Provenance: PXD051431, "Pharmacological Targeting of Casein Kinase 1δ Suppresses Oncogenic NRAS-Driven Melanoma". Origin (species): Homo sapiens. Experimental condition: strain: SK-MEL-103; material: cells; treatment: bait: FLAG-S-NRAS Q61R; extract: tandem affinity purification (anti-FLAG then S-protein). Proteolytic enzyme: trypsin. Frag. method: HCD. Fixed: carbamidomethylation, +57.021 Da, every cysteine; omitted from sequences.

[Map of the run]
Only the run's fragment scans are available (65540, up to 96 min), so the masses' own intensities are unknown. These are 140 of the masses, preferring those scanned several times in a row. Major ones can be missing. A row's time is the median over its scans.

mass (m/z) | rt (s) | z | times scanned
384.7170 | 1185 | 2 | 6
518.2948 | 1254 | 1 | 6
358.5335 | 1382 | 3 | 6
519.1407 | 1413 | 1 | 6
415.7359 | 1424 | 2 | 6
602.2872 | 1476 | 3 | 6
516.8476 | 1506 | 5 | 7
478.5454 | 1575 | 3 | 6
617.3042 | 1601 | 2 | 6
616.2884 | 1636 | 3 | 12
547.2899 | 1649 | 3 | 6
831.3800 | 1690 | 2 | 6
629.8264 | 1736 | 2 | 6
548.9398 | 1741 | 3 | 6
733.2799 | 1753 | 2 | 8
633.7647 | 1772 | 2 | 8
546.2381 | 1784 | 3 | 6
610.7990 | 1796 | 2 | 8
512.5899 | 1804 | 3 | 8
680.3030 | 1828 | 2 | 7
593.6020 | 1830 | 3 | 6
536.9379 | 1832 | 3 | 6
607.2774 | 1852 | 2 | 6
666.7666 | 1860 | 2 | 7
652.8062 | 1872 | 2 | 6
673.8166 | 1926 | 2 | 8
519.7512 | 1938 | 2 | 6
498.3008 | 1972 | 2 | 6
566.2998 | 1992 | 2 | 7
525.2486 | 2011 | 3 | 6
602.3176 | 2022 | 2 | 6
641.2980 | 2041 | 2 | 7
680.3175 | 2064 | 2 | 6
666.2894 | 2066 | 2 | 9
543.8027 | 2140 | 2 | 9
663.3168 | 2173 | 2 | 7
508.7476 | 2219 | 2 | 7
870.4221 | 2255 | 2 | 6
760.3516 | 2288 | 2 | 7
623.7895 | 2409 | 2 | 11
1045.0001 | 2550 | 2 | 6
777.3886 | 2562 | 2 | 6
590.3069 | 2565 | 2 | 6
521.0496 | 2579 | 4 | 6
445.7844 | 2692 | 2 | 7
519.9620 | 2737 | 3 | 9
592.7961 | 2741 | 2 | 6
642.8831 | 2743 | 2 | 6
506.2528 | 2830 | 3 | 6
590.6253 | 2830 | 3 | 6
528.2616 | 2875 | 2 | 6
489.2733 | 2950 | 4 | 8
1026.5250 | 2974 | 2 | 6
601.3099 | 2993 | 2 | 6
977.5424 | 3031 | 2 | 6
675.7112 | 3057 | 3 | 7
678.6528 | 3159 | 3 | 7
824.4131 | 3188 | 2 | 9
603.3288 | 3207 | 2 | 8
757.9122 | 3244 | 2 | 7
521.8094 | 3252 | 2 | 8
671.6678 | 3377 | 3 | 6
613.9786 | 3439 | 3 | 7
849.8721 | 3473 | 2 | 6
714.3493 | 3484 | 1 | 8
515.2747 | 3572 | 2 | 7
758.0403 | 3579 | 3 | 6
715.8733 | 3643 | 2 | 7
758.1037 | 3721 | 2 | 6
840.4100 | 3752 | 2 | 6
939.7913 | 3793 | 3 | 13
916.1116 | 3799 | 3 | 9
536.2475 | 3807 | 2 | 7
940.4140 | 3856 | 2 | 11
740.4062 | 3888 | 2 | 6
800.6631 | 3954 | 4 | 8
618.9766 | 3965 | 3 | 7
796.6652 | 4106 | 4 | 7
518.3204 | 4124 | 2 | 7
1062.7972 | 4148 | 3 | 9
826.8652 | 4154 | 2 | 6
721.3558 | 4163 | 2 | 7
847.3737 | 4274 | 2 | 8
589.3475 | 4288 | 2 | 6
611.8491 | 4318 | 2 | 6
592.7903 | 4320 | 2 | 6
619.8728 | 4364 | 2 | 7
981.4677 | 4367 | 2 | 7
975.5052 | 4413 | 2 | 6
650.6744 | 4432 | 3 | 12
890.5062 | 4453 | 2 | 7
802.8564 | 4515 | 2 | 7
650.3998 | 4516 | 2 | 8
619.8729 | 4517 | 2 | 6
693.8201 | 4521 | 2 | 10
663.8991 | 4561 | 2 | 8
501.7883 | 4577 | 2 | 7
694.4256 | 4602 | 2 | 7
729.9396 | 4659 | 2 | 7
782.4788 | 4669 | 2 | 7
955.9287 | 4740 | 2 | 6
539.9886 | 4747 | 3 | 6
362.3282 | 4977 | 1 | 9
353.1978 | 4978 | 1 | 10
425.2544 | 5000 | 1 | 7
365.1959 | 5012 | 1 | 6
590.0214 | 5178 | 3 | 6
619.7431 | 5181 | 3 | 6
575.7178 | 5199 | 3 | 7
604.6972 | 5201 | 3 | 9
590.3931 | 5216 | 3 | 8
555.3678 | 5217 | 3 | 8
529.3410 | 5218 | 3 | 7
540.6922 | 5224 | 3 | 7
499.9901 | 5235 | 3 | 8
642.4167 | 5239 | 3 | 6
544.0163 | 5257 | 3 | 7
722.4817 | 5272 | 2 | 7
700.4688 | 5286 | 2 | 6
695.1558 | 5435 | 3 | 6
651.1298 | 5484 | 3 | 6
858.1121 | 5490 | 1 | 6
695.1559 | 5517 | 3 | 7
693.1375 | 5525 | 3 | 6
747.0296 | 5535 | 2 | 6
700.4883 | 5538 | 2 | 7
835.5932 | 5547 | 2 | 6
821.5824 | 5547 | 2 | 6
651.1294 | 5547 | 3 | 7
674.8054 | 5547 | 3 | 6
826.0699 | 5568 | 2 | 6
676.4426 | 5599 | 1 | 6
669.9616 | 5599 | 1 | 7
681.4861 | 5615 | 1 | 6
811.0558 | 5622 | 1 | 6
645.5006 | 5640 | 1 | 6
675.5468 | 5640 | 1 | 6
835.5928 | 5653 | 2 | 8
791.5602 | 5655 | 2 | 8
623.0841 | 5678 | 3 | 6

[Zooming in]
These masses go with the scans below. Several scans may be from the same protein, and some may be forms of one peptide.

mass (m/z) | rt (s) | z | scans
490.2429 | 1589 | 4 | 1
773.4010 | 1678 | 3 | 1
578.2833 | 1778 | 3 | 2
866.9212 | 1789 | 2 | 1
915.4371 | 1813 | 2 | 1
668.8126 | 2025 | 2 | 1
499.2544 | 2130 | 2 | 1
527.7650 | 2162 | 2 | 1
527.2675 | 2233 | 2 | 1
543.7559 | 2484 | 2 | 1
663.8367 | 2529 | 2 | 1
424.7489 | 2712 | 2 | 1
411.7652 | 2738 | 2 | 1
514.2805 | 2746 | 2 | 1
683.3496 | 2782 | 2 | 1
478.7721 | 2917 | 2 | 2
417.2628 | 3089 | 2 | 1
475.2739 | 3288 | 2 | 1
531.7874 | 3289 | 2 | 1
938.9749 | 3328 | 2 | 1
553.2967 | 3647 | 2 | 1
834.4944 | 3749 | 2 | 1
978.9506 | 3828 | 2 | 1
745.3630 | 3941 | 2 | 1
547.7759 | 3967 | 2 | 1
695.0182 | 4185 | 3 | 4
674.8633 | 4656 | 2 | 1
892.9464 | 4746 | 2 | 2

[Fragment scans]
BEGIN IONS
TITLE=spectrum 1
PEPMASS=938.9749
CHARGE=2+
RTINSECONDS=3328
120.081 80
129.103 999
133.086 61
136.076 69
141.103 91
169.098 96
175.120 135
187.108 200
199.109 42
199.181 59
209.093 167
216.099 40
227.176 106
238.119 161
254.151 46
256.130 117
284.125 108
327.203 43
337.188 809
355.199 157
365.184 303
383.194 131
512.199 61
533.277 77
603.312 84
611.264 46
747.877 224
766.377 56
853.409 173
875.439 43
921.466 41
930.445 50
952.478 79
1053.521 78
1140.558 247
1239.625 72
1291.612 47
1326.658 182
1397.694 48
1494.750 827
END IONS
Ions assigned: 175.120 [y1 +R], 603.312 [y5], 766.377 [y6 +Y], 853.409 [y7 +S], 952.478 [y8 +V], 1053.521 [y9 +T], 1140.558 [y10 +S], 1239.625 [y11 +V], 1326.658 [y12 +S], 1397.694 [y13 +A], 1494.750 [y14 +P], 747.877 [y14(2+)], 284.125 [b3 +EPG], 383.194 [b4 +V], 209.093 [b2-18], 365.184 [b4-18], 533.277 [b6-18], 199.109 [a2], 256.130 [a3], 355.199 [a4], 141.103 [int(PA-28)], 169.098 [int(PA)], 187.108 [int(SV)], 254.151 [int(PGV)], 136.076 [Imm-Y]
Proposed sequence: EPGVPASVSTVSYGELER
ID confidence: very strong

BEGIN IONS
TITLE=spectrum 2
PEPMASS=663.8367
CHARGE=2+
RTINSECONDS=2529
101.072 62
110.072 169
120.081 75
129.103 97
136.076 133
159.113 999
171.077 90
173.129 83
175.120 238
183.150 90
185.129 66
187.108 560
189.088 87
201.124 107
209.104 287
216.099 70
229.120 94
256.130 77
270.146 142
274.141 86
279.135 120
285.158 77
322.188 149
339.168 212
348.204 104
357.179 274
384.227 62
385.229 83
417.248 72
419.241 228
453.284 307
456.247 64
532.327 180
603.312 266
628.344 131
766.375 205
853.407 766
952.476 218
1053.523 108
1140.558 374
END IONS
Compared with scan 1, the neutral mass is about 550.28 Da lighter. Recurring here: scan 1's y1, y5, y6, y7, y8, y9 and y10.
Ions assigned: 175.120 [y1 +R], 417.248 [y3 +LE], 603.312 [y5 +GE], 766.375 [y6 +Y], 853.407 [y7 +S], 952.476 [y8 +V], 1053.523 [y9 +T], 1140.558 [y10 +S], 187.108 [b2 +SV], 274.141 [b3 +S], 256.130 [b3-18], 357.179 [b4-18], 456.247 [b5-18], 159.113 [a2], 171.077 [int(ST-18)], 173.129 [int(TV-28)], 189.088 [int(ST)], 201.124 [int(TV)], 136.076 [Imm-Y]
Proposed sequence: SVSTVSYGELER
ID confidence: very strong

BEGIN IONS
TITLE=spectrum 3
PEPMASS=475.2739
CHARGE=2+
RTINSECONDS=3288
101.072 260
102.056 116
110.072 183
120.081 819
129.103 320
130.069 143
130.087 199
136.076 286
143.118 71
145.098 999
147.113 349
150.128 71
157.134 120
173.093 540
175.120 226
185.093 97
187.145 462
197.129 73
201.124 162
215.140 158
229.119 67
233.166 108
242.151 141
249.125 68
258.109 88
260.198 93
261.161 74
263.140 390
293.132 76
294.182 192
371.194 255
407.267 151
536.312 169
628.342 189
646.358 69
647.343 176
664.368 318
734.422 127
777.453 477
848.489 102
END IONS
Ions assigned: 147.113 [y1 +K], 294.182 [y2 +F], 407.267 [y3 +L], 536.312 [y4 +E], 664.368 [y5 +Q], 777.453 [y6 +I], 848.489 [y7 +A], 173.093 [b2 +TA], 129.103 [y1-18], 130.087 [y1-17], 646.358 [y5-18], 647.343 [y5-17], 145.098 [a2], 233.166 [int(LF-28)], 242.151 [int(IQ)], 258.109 [int(QE)], 261.161 [int(LF)], 371.194 [int(IQE)], 101.072 [Imm-Q], 102.056 [Imm-E], 120.081 [Imm-F]
Proposed sequence: TAIQELFK
ID confidence: very strong

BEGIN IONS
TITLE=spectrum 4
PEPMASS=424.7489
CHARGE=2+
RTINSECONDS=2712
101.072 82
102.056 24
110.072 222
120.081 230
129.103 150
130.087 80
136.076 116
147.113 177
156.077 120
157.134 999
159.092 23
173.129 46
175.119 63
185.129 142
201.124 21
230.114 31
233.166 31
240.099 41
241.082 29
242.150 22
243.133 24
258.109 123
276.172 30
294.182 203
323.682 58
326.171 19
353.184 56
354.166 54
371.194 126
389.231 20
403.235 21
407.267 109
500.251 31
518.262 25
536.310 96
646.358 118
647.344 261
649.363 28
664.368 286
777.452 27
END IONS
Relative to scan 3, the neutral mass is about 101.05 Da lighter. Shared peaks include scan 3's y1, y2, y3, y4, y5 and y6.
Ions assigned: 147.113 [y1 +K], 294.182 [y2 +F], 407.267 [y3 +L], 536.310 [y4 +E], 664.368 [y5 +Q], 777.452 [y6 +I], 389.231 [y6(2+)], 185.129 [b2 +AI], 129.103 [y1-18], 130.087 [y1-17], 276.172 [y2-18], 646.358 [y5-18], 647.344 [y5-17], 323.682 [y5-18(2+)], 157.134 [a2], 230.114 [int(QE-28)], 240.099 [int(QE-18)], 242.150 [int(IQ)], 243.133 [int(EL)], 258.109 [int(QE)], 353.184 [int(IQE-18)], 371.194 [int(IQE)], 518.262 [int(QELF)], 101.072 [Imm-Q], 102.056 [Imm-E], 120.081 [Imm-F]
Proposed sequence: AIQELFK
ID confidence: very strong

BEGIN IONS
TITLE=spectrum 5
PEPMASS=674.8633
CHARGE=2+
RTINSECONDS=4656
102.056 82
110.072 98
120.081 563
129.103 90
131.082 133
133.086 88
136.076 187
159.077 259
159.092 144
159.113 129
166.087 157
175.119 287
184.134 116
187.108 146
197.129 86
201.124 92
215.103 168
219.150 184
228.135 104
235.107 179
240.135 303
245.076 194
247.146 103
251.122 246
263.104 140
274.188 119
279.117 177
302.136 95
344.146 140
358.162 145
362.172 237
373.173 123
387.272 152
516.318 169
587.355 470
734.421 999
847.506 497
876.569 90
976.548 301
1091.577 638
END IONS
Ions assigned: 175.119 [y1 +R], 274.188 [y2 +V], 387.272 [y3 +I], 516.318 [y4 +E], 587.355 [y5 +A], 734.421 [y6 +F], 847.506 [y7 +L], 976.548 [y8 +E], 1091.577 [y9 +D], 159.077 [b2 +AS], 373.173 [b4 +VD], 240.135 [b3-18], 131.082 [a2], 159.113 [int(SV-28)], 187.108 [int(SV)], 215.103 [int(VD)], 245.076 [int(DE)], 302.136 [int(SVD)], 344.146 [int(VDE)], 358.162 [int(DEL)], 102.056 [Imm-E], 120.081 [Imm-F]
Proposed sequence: ASVDELFAEIVR
ID confidence: very strong

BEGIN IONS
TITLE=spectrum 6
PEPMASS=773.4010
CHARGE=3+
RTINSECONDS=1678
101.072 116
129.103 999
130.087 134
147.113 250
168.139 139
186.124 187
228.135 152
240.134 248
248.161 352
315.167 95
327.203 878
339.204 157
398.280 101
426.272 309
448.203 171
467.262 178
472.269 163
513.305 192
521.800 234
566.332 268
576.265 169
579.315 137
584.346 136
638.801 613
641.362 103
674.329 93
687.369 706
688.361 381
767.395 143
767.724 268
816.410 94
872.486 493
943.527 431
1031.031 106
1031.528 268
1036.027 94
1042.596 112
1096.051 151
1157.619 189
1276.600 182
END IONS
Ions assigned: 147.113 [y1 +K], 248.161 [y2 +T], 687.369 [y6], 872.486 [y8 +GK], 943.527 [y9 +A], 472.269 [y9(2+)], 1042.596 [y10 +V], 521.800 [y10(2+)], 1157.619 [y11 +D], 579.315 [y11(2+)], 1031.031 [y19(2+)], 1276.600 [b11], 638.801 [b11(2+)], 816.410 [b15(2+)], 1036.027 [b19(2+)], 129.103 [y1-18], 130.087 [y1-17], 240.134 [b2-18], 228.135 [b4-18(2+)], 767.395 [p-18(3+)], 767.724 [p-17(3+)], 186.124 [int(GK)]
Proposed sequence: KESKEEETSIDVAGKPNEVTK
ID confidence: strong

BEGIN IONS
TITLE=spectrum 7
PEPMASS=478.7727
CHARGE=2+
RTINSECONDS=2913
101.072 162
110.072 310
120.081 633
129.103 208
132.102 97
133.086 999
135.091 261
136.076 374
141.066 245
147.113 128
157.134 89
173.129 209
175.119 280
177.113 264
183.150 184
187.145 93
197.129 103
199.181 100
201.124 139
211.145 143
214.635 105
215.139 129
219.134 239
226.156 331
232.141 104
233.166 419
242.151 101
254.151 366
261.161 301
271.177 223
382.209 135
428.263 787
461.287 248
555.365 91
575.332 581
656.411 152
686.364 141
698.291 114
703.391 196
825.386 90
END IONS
Ions assigned: 147.113 [y1 +K], 575.332 [y4 +WKN], 703.391 [y5 +Q], 254.151 [b3 +VGP], 382.209 [b4 +Q], 686.364 [y5-17], 129.103 [a2], 226.156 [a3], 101.072 [Imm-Q]
Proposed sequence: VGPQWKNK
ID confidence: weak

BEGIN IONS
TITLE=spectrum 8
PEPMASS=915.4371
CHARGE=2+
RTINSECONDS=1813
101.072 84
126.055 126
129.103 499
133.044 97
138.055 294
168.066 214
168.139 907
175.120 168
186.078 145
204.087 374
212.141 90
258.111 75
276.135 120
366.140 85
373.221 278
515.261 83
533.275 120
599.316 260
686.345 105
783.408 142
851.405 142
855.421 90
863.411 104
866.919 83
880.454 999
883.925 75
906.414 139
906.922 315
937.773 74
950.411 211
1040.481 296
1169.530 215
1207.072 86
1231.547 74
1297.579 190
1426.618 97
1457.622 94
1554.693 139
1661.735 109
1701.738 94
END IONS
Ions assigned: 175.120 [y1 +R], 373.221 [y3 +PT], 599.316 [y5 +PE], 686.345 [y6 +S], 783.408 [y7 +P], 880.454 [y8 +P], 1040.481 [y9 +C], 1169.530 [y10 +E], 1297.579 [y11 +Q], 1426.618 [y12 +E], 1701.738 [y14 +FQ], 533.275 [b4], 950.411 [b7 +QEC], 1231.547 [b10 +PPS], 1457.622 [b12 +PE], 1554.693 [b13 +P], 863.411 [y8-17], 515.261 [b4-18], 906.414 [p-18(2+)], 906.922 [p-17(2+)], 258.111 [int(QE)], 276.135 [int(FQ)], 101.072 [Imm-Q], 133.044 [Imm-C(cam)]
Proposed sequence: KFQEQECPPSPEPTR
ID confidence: very strong

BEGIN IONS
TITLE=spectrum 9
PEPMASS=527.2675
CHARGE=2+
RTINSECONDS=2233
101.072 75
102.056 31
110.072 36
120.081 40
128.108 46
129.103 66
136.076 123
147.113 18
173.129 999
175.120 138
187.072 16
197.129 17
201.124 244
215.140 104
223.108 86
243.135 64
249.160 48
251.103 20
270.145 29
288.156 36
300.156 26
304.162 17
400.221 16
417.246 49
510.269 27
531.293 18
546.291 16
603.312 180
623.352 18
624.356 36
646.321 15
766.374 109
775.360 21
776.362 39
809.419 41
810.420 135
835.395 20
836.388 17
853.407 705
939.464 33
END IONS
Against scan 2, this peptide measures about 273.14 Da lighter. The peaks in common include scan 2's y1, y3, y5, y6 and y7.
Ions assigned: 175.120 [y1 +R], 304.162 [y2 +E], 417.246 [y3 +L], 546.291 [y4 +E], 603.312 [y5 +G], 766.374 [y6 +Y], 853.407 [y7 +S], 201.124 [b2 +TV], 288.156 [b3 +S], 400.221 [y3-17], 835.395 [y7-18], 836.388 [y7-17], 270.145 [b3-18], 173.129 [a2], 187.072 [int(GE)], 215.140 [int(EL-28)], 223.108 [int(SY-28)], 243.135 [int(EL)], 251.103 [int(SY)], 300.156 [int(GEL)], 102.056 [Imm-E], 136.076 [Imm-Y]
Proposed sequence: TVSYGELER
ID confidence: very strong

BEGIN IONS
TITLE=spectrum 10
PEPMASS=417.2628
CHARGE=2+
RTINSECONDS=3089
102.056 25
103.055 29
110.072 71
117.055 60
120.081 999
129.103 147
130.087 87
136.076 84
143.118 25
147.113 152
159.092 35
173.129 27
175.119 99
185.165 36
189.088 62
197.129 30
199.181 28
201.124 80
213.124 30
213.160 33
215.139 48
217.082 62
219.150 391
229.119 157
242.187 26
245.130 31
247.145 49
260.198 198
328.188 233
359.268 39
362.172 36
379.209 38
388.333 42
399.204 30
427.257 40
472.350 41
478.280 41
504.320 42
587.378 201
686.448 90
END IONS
Ions assigned: 147.113 [y1 +K], 260.198 [y2 +I], 359.268 [y3 +V], 472.350 [y4 +L], 587.378 [y5 +D], 686.448 [y6 +V], 247.145 [b2 +FV], 362.172 [b3 +D], 129.103 [y1-18], 130.087 [y1-17], 242.187 [y2-18], 219.150 [a2], 185.165 [int(LV-28)], 201.124 [int(DL-28)], 213.160 [int(LV)], 229.119 [int(DL)], 328.188 [int(VDL)], 427.257 [int(VDLV)], 120.081 [Imm-F]
Proposed sequence: FVDLVIK
ID confidence: very strong

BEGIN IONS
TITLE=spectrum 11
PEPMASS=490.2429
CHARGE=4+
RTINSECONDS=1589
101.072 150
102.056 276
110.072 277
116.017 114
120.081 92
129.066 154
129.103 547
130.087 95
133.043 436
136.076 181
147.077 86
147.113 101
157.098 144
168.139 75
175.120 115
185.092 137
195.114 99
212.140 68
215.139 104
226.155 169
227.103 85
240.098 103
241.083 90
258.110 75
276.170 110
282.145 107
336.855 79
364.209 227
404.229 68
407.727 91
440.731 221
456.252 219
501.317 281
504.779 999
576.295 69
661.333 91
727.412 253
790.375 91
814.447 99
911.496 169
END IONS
Against scan 8, this peptide measures about 128.08 Da heavier. Shifted by that mass: that scan's y5 to 727.412 (y6 here), y6 to 814.447 (y7 here), y7 to 911.496 (y8 here).
Ions assigned: 147.113 [y1 +K], 501.317 [y4 +PTR], 727.412 [y6 +PE], 364.209 [y6(2+)], 814.447 [y7 +S], 407.727 [y7(2+)], 911.496 [y8 +P], 456.252 [y8(2+)], 504.779 [y9(2+) +P], 336.855 [y9(3+)], 276.170 [b2 +KF], 404.229 [b3 +Q], 661.333 [b5 +EQ], 790.375 [b6 +E], 129.103 [y1-18], 130.087 [y1-17], 157.098 [int(PS-28)], 185.092 [int(PS)], 195.114 [int(PP)], 227.103 [int(PE)], 240.098 [int(QE-18)], 258.110 [int(QE)], 282.145 [int(PPS)], 101.072 [Imm-Q], 102.056 [Imm-E], 120.081 [Imm-F], 133.043 [Imm-C(cam)]
Proposed sequence: KFQEQECPPSPEPTRK
ID confidence: very strong

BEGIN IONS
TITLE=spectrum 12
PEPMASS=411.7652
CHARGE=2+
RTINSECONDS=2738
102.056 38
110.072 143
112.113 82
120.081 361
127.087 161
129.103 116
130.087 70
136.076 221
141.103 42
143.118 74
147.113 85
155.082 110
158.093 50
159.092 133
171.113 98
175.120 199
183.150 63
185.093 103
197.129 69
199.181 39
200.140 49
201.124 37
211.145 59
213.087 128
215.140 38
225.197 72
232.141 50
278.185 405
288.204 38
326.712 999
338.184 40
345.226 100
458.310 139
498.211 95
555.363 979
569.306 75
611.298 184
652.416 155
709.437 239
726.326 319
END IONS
Ions assigned: 175.120 [y1 +R], 232.141 [y2 +G], 345.226 [y3 +L], 458.310 [y4 +L], 555.363 [y5 +P], 278.185 [y5(2+)], 652.416 [y6 +P], 326.712 [y6(2+)], 709.437 [y7 +G], 171.113 [b2 +LG], 158.093 [y1-17], 143.118 [a2], 127.087 [int(GP-28)], 155.082 [int(GP)], 183.150 [int(PL-28)], 211.145 [int(PL)]
Proposed sequence: LGPPLLGR
ID confidence: very strong

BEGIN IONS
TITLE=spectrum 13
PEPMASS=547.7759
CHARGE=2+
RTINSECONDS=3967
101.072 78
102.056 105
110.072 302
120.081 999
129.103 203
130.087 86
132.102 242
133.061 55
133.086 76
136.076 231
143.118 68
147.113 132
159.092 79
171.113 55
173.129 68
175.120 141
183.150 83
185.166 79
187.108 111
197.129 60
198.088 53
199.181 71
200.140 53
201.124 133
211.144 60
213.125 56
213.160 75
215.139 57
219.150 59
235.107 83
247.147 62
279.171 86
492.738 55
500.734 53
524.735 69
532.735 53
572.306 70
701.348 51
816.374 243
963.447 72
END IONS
Ions assigned: 132.102 [y1 +L], 279.171 [y2 +F], 572.306 [b6], 701.348 [b7 +E], 816.374 [b8 +D], 963.447 [b9 +F], 102.056 [Imm-E], 120.081 [Imm-F]
Proposed sequence: KGADSLEDFL
ID confidence: moderate

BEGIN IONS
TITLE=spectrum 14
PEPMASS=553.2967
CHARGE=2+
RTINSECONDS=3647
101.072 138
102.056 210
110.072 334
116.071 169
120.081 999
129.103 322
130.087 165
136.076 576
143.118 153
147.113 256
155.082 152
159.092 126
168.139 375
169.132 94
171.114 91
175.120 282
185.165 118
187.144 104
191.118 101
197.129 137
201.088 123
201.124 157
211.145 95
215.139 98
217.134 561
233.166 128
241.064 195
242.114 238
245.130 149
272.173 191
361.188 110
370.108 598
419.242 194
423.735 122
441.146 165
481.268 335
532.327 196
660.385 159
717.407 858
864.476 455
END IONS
Ions assigned: 116.071 [y1 +P], 272.173 [y2 +R], 419.242 [y3 +F], 532.327 [y4 +I], 660.385 [y5 +Q], 717.407 [y6 +G], 864.476 [y7 +F], 481.268 [y8(2+) +P], 242.114 [b3 +SGP], 101.072 [Imm-Q], 120.081 [Imm-F]
Proposed sequence: SGPFGQIFRP
ID confidence: weak
Close rivals: SGPFGQLFRP [weak]

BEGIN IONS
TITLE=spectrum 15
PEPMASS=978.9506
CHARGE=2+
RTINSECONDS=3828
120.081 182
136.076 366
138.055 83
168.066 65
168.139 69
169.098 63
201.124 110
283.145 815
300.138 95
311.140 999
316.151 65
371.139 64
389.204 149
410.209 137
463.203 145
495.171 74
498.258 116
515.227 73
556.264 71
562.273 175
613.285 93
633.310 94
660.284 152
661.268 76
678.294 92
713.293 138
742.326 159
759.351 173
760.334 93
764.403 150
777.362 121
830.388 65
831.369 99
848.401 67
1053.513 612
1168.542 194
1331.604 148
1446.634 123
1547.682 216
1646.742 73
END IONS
Ions assigned: 498.258 [y4], 613.285 [y5 +D], 742.326 [y6 +E], 1053.513 [y9 +PTI], 1168.542 [y10 +D], 1331.604 [y11 +Y], 1446.634 [y12 +D], 1547.682 [y13 +T], 1646.742 [y14 +V], 311.140 [b2 +YF], 410.209 [b3 +V], 283.145 [a2], 201.124 [int(VT)], 316.151 [int(VTD)], 495.171 [int(TDYD)], 556.264 [int(PTIED)], 120.081 [Imm-F], 136.076 [Imm-Y]
Proposed sequence: YFVTDYDPTIEDSYTK
ID confidence: very strong

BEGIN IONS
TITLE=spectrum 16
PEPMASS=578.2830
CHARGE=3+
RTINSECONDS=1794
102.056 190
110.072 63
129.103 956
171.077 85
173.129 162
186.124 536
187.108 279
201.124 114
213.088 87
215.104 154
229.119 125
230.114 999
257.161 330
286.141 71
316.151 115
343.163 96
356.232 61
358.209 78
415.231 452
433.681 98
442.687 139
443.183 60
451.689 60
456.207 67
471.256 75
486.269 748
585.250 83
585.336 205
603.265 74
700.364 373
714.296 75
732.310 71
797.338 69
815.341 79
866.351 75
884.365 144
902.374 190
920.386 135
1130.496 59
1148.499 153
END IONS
Ions assigned: 230.114 [y2 +PN], 358.209 [y3 +K], 415.231 [y4 +G], 486.269 [y5 +A], 585.336 [y6 +V], 700.364 [y7 +D], 603.265 [b5], 732.310 [b6 +E], 920.386 [b8 +TS], 1148.499 [b10 +ID], 213.088 [y2-17], 456.207 [b4-18], 585.250 [b5-18], 714.296 [b6-18], 815.341 [b7-18], 902.374 [b8-18], 451.689 [b8-18(2+)], 1130.496 [b10-18], 102.056 [a1], 173.129 [int(SI-28)], 186.124 [int(GK)], 187.108 [int(DV-28)], 201.124 [int(SI)], 215.104 [int(DV)], 229.119 [int(ID)], 257.161 [int(AGK)], 286.141 [int(DVA)], 316.151 [int(SID)], 343.163 [int(DVAG)], 356.232 [int(VAGK)]
Proposed sequence: ESKEEETSIDVAGKPN
ID confidence: very strong

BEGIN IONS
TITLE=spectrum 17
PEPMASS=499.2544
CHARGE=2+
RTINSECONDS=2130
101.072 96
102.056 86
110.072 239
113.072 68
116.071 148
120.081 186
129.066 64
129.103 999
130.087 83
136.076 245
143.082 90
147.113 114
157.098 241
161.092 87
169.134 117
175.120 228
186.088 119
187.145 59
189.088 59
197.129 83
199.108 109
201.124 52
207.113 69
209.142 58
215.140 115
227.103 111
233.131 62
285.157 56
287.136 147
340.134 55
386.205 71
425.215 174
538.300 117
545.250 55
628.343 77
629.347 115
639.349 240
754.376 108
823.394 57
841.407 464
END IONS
Ions assigned: 175.120 [y1 +R], 425.215 [y3 +SY], 538.300 [y4 +I], 639.349 [y5 +T], 754.376 [y6 +D], 841.407 [y7 +S], 157.098 [b2 +GV], 823.394 [b8], 129.103 [a2], 187.145 [int(TI-28)], 197.129 [int(TI-18)], 201.124 [int(IS)], 215.140 [int(TI)], 136.076 [Imm-Y]
Proposed sequence: GVSDTISYR
ID confidence: very strong

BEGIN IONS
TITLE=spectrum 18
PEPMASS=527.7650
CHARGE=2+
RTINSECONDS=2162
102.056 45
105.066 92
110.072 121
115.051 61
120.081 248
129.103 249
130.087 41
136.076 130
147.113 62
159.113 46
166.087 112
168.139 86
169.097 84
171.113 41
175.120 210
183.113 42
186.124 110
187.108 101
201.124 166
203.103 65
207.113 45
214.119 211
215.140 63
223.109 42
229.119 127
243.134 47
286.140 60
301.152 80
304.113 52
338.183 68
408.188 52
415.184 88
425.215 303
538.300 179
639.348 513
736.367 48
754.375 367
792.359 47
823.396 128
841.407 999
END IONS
Against scan 17, this peptide measures about 57.02 Da heavier. Shared peaks include that scan's y1, y3, y4, y5, y6 and y7. Moved by the same mass: that scan's b2 to 214.119 (b3 here).
Ions assigned: 175.120 [y1 +R], 338.183 [y2 +Y], 425.215 [y3 +S], 538.300 [y4 +I], 639.348 [y5 +T], 754.375 [y6 +D], 841.407 [y7 +S], 115.051 [b2 +GG], 214.119 [b3 +V], 301.152 [b4 +S], 408.188 [y3-17], 736.367 [y6-18], 823.396 [y7-18], 186.124 [a3], 159.113 [int(VS-28)], 169.097 [int(VS-18)], 183.113 [int(IS-18)], 187.108 [int(VS)], 201.124 [int(IS)], 215.140 [int(TI)], 304.113 [int(SDT)], 136.076 [Imm-Y]
Proposed sequence: GGVSDTISYR
ID confidence: very strong

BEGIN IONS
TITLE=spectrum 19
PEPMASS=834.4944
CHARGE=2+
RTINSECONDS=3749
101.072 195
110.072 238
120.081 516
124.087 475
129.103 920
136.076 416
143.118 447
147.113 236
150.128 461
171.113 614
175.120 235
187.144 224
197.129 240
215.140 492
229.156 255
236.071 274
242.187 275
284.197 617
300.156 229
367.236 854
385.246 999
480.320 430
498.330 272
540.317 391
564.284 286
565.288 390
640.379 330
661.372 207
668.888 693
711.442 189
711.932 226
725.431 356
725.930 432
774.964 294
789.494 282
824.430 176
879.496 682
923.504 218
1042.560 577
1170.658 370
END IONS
Ions assigned: 540.317 [y5], 879.496 [y8 +PIE], 1042.560 [y9 +Y], 1170.658 [y10 +K], 171.113 [b2 +GI], 284.197 [b3 +L], 385.246 [b4 +T], 498.330 [b5 +L], 789.494 [b7 +KY], 774.964 [b14(2+)], 215.140 [y2-18], 367.236 [b4-18], 480.320 [b5-18], 143.118 [a2], 242.187 [int(LK)], 110.072 [Imm-H], 136.076 [Imm-Y]
Proposed sequence: GILTLKYPIEHGIIT
ID confidence: very strong

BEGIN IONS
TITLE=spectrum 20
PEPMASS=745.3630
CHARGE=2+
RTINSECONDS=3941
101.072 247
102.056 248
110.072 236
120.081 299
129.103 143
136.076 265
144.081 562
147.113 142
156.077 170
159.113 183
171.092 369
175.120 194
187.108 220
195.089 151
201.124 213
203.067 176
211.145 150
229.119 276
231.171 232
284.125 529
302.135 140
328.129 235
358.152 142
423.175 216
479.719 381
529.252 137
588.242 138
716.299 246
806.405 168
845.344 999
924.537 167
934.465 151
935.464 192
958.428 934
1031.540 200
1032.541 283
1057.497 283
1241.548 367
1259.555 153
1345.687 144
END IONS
Ions assigned: 231.171 [y2 +VL], 195.089 [b2 +GH], 358.152 [b3 +Y], 588.242 [b5 +TE], 716.299 [b7 +GA], 845.344 [b8 +E], 423.175 [b8(2+)], 958.428 [b9 +L], 479.719 [b9(2+)], 1057.497 [b10 +V], 529.252 [b10(2+)], 1259.555 [b12 +DS], 1241.548 [b12-18], 159.113 [int(SV-28)], 187.108 [int(SV)], 203.067 [int(DS)], 284.125 [int(VDS-18)], 302.135 [int(VDS)], 102.056 [Imm-E], 110.072 [Imm-H], 136.076 [Imm-Y]
Proposed sequence: GHYTEGAELVDSVL
ID confidence: very strong

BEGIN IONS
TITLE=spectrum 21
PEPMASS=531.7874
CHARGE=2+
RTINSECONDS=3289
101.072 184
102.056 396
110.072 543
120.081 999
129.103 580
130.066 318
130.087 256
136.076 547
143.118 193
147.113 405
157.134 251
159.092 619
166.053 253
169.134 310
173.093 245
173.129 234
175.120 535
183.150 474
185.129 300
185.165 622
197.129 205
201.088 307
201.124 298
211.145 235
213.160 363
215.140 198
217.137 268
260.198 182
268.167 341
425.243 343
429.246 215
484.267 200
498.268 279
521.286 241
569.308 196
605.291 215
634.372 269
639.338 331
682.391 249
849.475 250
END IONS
Ions assigned: 175.120 [y1 +R], 521.286 [y4 +QAF], 634.372 [y5 +L], 102.056 [a1], 101.072 [Imm-Q], 120.081 [Imm-F]
Proposed sequence: EGEILQAFR
ID confidence: weak
Close rivals: ETGQRTSRK [very weak]

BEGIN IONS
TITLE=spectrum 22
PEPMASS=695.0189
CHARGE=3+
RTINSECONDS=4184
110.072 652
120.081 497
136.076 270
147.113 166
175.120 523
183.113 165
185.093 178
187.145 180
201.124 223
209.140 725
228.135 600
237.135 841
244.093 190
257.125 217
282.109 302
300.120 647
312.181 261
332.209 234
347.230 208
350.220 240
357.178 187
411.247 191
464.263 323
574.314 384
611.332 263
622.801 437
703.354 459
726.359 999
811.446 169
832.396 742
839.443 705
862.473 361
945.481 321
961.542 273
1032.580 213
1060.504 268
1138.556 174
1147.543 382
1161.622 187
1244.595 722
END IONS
Ions assigned: 175.120 [y1 +R], 312.181 [y2 +H], 411.247 [y3 +V], 574.314 [y4 +Y], 703.354 [y5 +E], 832.396 [y6 +E], 945.481 [y7 +I], 1060.504 [y8 +D], 1147.543 [y9 +S], 1244.595 [y10 +P], 622.801 [y10(2+)], 237.135 [b2 +HV], 350.220 [b3 +I], 464.263 [b4 +N], 611.332 [b5 +F], 726.359 [b6 +D], 839.443 [b7 +L], 1138.556 [b10 +PSD], 332.209 [b3-18], 209.140 [a2], 811.446 [a7], 185.093 [int(PS)], 228.135 [int(IN)], 282.109 [int(PSD-18)], 300.120 [int(PSD)], 110.072 [Imm-H], 120.081 [Imm-F], 136.076 [Imm-Y]
Proposed sequence: HVINFDLPSDIEEYVHR
ID confidence: very strong

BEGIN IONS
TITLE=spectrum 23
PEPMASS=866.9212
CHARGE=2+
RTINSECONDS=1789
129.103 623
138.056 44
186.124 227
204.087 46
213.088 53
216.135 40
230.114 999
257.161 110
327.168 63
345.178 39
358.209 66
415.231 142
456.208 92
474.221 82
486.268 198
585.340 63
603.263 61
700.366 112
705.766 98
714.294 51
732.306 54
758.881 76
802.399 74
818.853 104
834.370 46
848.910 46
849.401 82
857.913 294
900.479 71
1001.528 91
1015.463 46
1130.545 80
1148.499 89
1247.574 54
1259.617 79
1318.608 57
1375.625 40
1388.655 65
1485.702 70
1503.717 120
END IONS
The same neutral mass as scan 16, in a different charge state and at about the same time. Recurring here: scan 16's b6, b10, y2, y3, y4, y5, y6 and y7.
Ions assigned: 230.114 [y2 +PN], 358.209 [y3 +K], 415.231 [y4 +G], 486.268 [y5 +A], 585.340 [y6 +V], 700.366 [y7 +D], 900.479 [y9 +SI], 1001.528 [y10 +T], 1259.617 [y12 +EE], 1388.655 [y13 +E], 758.881 [y14(2+) +K], 802.399 [y15(2+) +S], 345.178 [b3 +ESK], 474.221 [b4 +E], 603.263 [b5 +E], 732.306 [b6 +E], 1148.499 [b10], 1247.574 [b11 +V], 1318.608 [b12 +A], 1375.625 [b13 +G], 1503.717 [b14 +K], 213.088 [y2-17], 327.168 [b3-18], 456.208 [b4-18], 714.294 [b6-18], 1015.463 [b9-18], 1485.702 [b14-18], 857.913 [p-18(2+)], 186.124 [int(GK)], 216.135 [int(SK)], 257.161 [int(AGK)]
Proposed sequence: ESKEEETSIDVAGKPN
ID confidence: very strong

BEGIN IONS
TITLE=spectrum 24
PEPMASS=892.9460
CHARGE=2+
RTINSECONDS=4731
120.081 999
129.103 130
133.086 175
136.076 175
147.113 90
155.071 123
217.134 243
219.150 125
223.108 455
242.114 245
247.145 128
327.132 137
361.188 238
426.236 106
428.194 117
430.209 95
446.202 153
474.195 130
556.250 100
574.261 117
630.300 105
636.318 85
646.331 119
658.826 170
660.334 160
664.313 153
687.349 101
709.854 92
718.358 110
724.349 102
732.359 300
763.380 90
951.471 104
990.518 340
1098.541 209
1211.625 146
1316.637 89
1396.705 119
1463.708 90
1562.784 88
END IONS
Ions assigned: 223.108 [y2 +FG], 951.471 [y8], 1098.541 [y9 +F], 1211.625 [y10 +I], 1396.705 [y12 +GQ], 242.114 [b3 +SGP], 446.202 [b5 +FG], 574.261 [b6 +Q], 687.349 [b7 +I], 990.518 [b9 +FR], 1316.637 [b12 +PDN], 658.826 [b12(2+)], 1463.708 [b13 +F], 732.359 [b13(2+)], 1562.784 [b14 +V], 763.380 [y13-18(2+)], 428.194 [b5-18], 556.250 [b6-18], 219.150 [int(FV-28)], 247.145 [int(FV)], 327.132 [int(PDN)], 361.188 [int(NFV)], 430.209 [int(PFGQ)], 120.081 [Imm-F]
Proposed sequence: SGPFGQIFRPDNFVFG
ID confidence: very strong

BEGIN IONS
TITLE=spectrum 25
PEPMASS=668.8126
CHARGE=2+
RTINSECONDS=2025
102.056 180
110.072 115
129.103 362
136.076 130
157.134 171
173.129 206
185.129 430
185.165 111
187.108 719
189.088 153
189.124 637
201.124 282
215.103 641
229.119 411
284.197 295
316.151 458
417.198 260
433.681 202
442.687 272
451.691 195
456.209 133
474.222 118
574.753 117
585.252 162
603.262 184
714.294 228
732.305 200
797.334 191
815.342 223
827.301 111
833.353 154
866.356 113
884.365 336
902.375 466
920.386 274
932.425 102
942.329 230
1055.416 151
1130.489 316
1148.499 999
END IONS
Against scan 16, this peptide measures about 396.22 Da lighter. Recurring here: that scan's b5, b6, b8 and b10. Shifted by that mass: scan 16's y6 to 189.124 (y2 here).
Ions assigned: 189.124 [y2 +VA], 474.222 [b4], 603.262 [b5 +E], 732.305 [b6 +E], 833.353 [b7 +T], 920.386 [b8 +S], 1148.499 [b10 +ID], 574.753 [b10(2+)], 456.209 [b4-18], 585.252 [b5-18], 714.294 [b6-18], 815.342 [b7-18], 902.375 [b8-18], 451.691 [b8-18(2+)], 1130.489 [b10-18], 102.056 [a1], 189.088 [a2], 173.129 [int(SI-28)], 187.108 [int(DV-28)], 201.124 [int(SI)], 215.103 [int(DV)], 229.119 [int(ID)], 316.151 [int(SID)], 417.198 [int(TSID)]
Proposed sequence: ESKEEETSIDVA
ID confidence: very strong

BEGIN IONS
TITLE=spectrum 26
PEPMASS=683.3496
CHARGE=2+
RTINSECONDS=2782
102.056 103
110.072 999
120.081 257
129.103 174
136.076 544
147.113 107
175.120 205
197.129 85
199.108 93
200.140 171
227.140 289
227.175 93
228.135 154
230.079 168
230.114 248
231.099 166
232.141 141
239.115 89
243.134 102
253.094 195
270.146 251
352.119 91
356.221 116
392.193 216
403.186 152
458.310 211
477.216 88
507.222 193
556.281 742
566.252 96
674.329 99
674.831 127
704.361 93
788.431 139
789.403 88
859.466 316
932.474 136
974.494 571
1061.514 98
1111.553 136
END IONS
Ions assigned: 175.120 [y1 +R], 232.141 [y2 +G], 458.310 [y4 +LI], 788.431 [y7 +NTD], 859.466 [y8 +A], 974.494 [y9 +D], 1111.553 [y10 +H], 556.281 [y10(2+)], 392.193 [b3 +[+26.0157]-DLH], 507.222 [b4 +D], 227.140 [a2], 674.831 [p-17(2+)], 227.175 [int(LI)], 253.094 [int(HD)], 110.072 [Imm-H]
Proposed sequence: [+26.0157]-DLHDANTDLIGR
ID confidence: strong

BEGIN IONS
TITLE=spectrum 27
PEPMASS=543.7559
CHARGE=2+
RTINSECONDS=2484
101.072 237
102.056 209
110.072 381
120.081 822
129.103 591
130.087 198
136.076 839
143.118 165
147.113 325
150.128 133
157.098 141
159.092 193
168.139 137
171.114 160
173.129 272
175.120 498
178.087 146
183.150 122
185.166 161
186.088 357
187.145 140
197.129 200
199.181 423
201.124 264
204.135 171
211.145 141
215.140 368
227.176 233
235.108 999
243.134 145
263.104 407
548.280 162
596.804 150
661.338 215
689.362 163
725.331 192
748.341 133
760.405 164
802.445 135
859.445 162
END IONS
Ions assigned: 147.113 [y1 +K], 204.135 [y2 +G], 725.331 [y6], 263.104 [b2 +DF], 129.103 [y1-18], 130.087 [y1-17], 661.338 [y6-64], 760.405 [y7-64], 235.108 [a2], 120.081 [Imm-F]
Proposed sequence: DFVNM[+15.9949]M[+15.9949]LGK
ID confidence: very strong

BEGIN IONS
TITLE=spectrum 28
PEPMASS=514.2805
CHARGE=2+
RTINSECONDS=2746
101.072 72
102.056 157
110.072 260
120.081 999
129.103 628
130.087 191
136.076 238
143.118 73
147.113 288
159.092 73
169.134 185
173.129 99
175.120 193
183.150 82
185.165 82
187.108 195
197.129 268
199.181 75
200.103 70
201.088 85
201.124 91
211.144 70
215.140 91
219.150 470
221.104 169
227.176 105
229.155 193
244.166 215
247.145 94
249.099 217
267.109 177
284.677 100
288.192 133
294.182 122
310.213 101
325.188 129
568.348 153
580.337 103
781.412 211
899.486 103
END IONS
Ions assigned: 147.113 [y1 +K], 781.412 [y7], 247.145 [b2 +FV], 129.103 [y1-18], 130.087 [y1-17], 219.150 [a2], 102.056 [Imm-E], 120.081 [Imm-F]
Proposed sequence: FVTGSFIEK
ID confidence: very weak
Close rivals: KEEFSLFK [very weak]

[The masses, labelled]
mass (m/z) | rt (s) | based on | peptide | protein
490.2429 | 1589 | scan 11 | KFQEQECPPSPEPTRK | RRAS2
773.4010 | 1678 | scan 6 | KESKEEETSIDVAGKPNEVTK | SLC16A1
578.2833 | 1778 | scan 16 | ESKEEETSIDVAGKPN | SLC16A1
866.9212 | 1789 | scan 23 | ESKEEETSIDVAGKPN | SLC16A1
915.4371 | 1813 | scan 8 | KFQEQECPPSPEPTR | RRAS2
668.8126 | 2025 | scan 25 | ESKEEETSIDVA | SLC16A1
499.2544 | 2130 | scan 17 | GVSDTISYR | AIF1L
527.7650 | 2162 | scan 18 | GGVSDTISYR | AIF1L
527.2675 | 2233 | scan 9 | TVSYGELER | MYH14
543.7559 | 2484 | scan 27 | DFVNM[+15.9949]M[+15.9949]LGK | AIF1L
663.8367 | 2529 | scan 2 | SVSTVSYGELER | MYH14
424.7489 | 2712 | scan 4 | AIQELFK | TUBB (or a close relative)
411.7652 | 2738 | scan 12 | LGPPLLGR | SLC16A1
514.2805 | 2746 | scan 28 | FVTGSFIEK (only a guess) | RAP2B, if the peptide is right
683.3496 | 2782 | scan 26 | [+26.0157]-DLHDANTDLIGR | SLC16A1
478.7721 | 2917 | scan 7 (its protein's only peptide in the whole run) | VGPQWKNK (uncertain) | OTOGL, if the peptide is right (rests on one peptide)
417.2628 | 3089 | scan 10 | FVDLVIK | CYB5R3
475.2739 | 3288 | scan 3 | TAIQELFK | TUBB (or a close relative)
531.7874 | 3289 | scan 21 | EGEILQAFR (only a guess) | WDR6, if the peptide is right
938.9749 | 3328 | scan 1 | EPGVPASVSTVSYGELER | MYH14
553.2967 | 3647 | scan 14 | SGPFGQIFRP (I or L uncertain) | TUBB (or a close relative)
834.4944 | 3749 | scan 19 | GILTLKYPIEHGIIT | ACTC1 (or a close relative)
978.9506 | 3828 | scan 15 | YFVTDYDPTIEDSYTK | RRAS2
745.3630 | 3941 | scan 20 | GHYTEGAELVDSVL | TUBB (or a close relative)
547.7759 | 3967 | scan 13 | KGADSLEDFL (uncertain) | DDX3X (or a close relative), if the peptide is right
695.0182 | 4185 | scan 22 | HVINFDLPSDIEEYVHR | DDX3X (or a close relative)
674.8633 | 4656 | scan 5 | ASVDELFAEIVR | RAP2B
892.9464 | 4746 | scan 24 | SGPFGQIFRPDNFVFG | TUBB (or a close relative)

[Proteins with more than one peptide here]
- Scans 1, 2 and 9: 3 peptides of Isoform 2 of Myosin-14 (MYH14, Q7Z406-2). These scans cover residues 227-244 of its 2036 residues.
- Scans 3, 4, 14, 20 and 24: 5 peptides of Tubulin beta chain (TUBB, P07437). These scans cover residues 78-93, 104-117 and 372-379 of its 444 residues. Each could also come from a close relative.
- Scans 6, 12, 16, 23, 25 and 26: 5 peptides of Monocarboxylate transporter 1 (SLC16A1, P53985). These scans cover residues 225-236, 404-411 and 459-479 of its 500 residues.
- Scans 8, 11 and 15: 3 peptides of Ras-related protein R-Ras2 (RRAS2, P62070). These scans cover residues 38-53 and 177-192 of its 204 residues.
- Scans 17, 18 and 27: 3 peptides of Allograft inflammatory factor 1-like (AIF1L, Q9BQI0). These scans cover residues 97-115 of its 150 residues.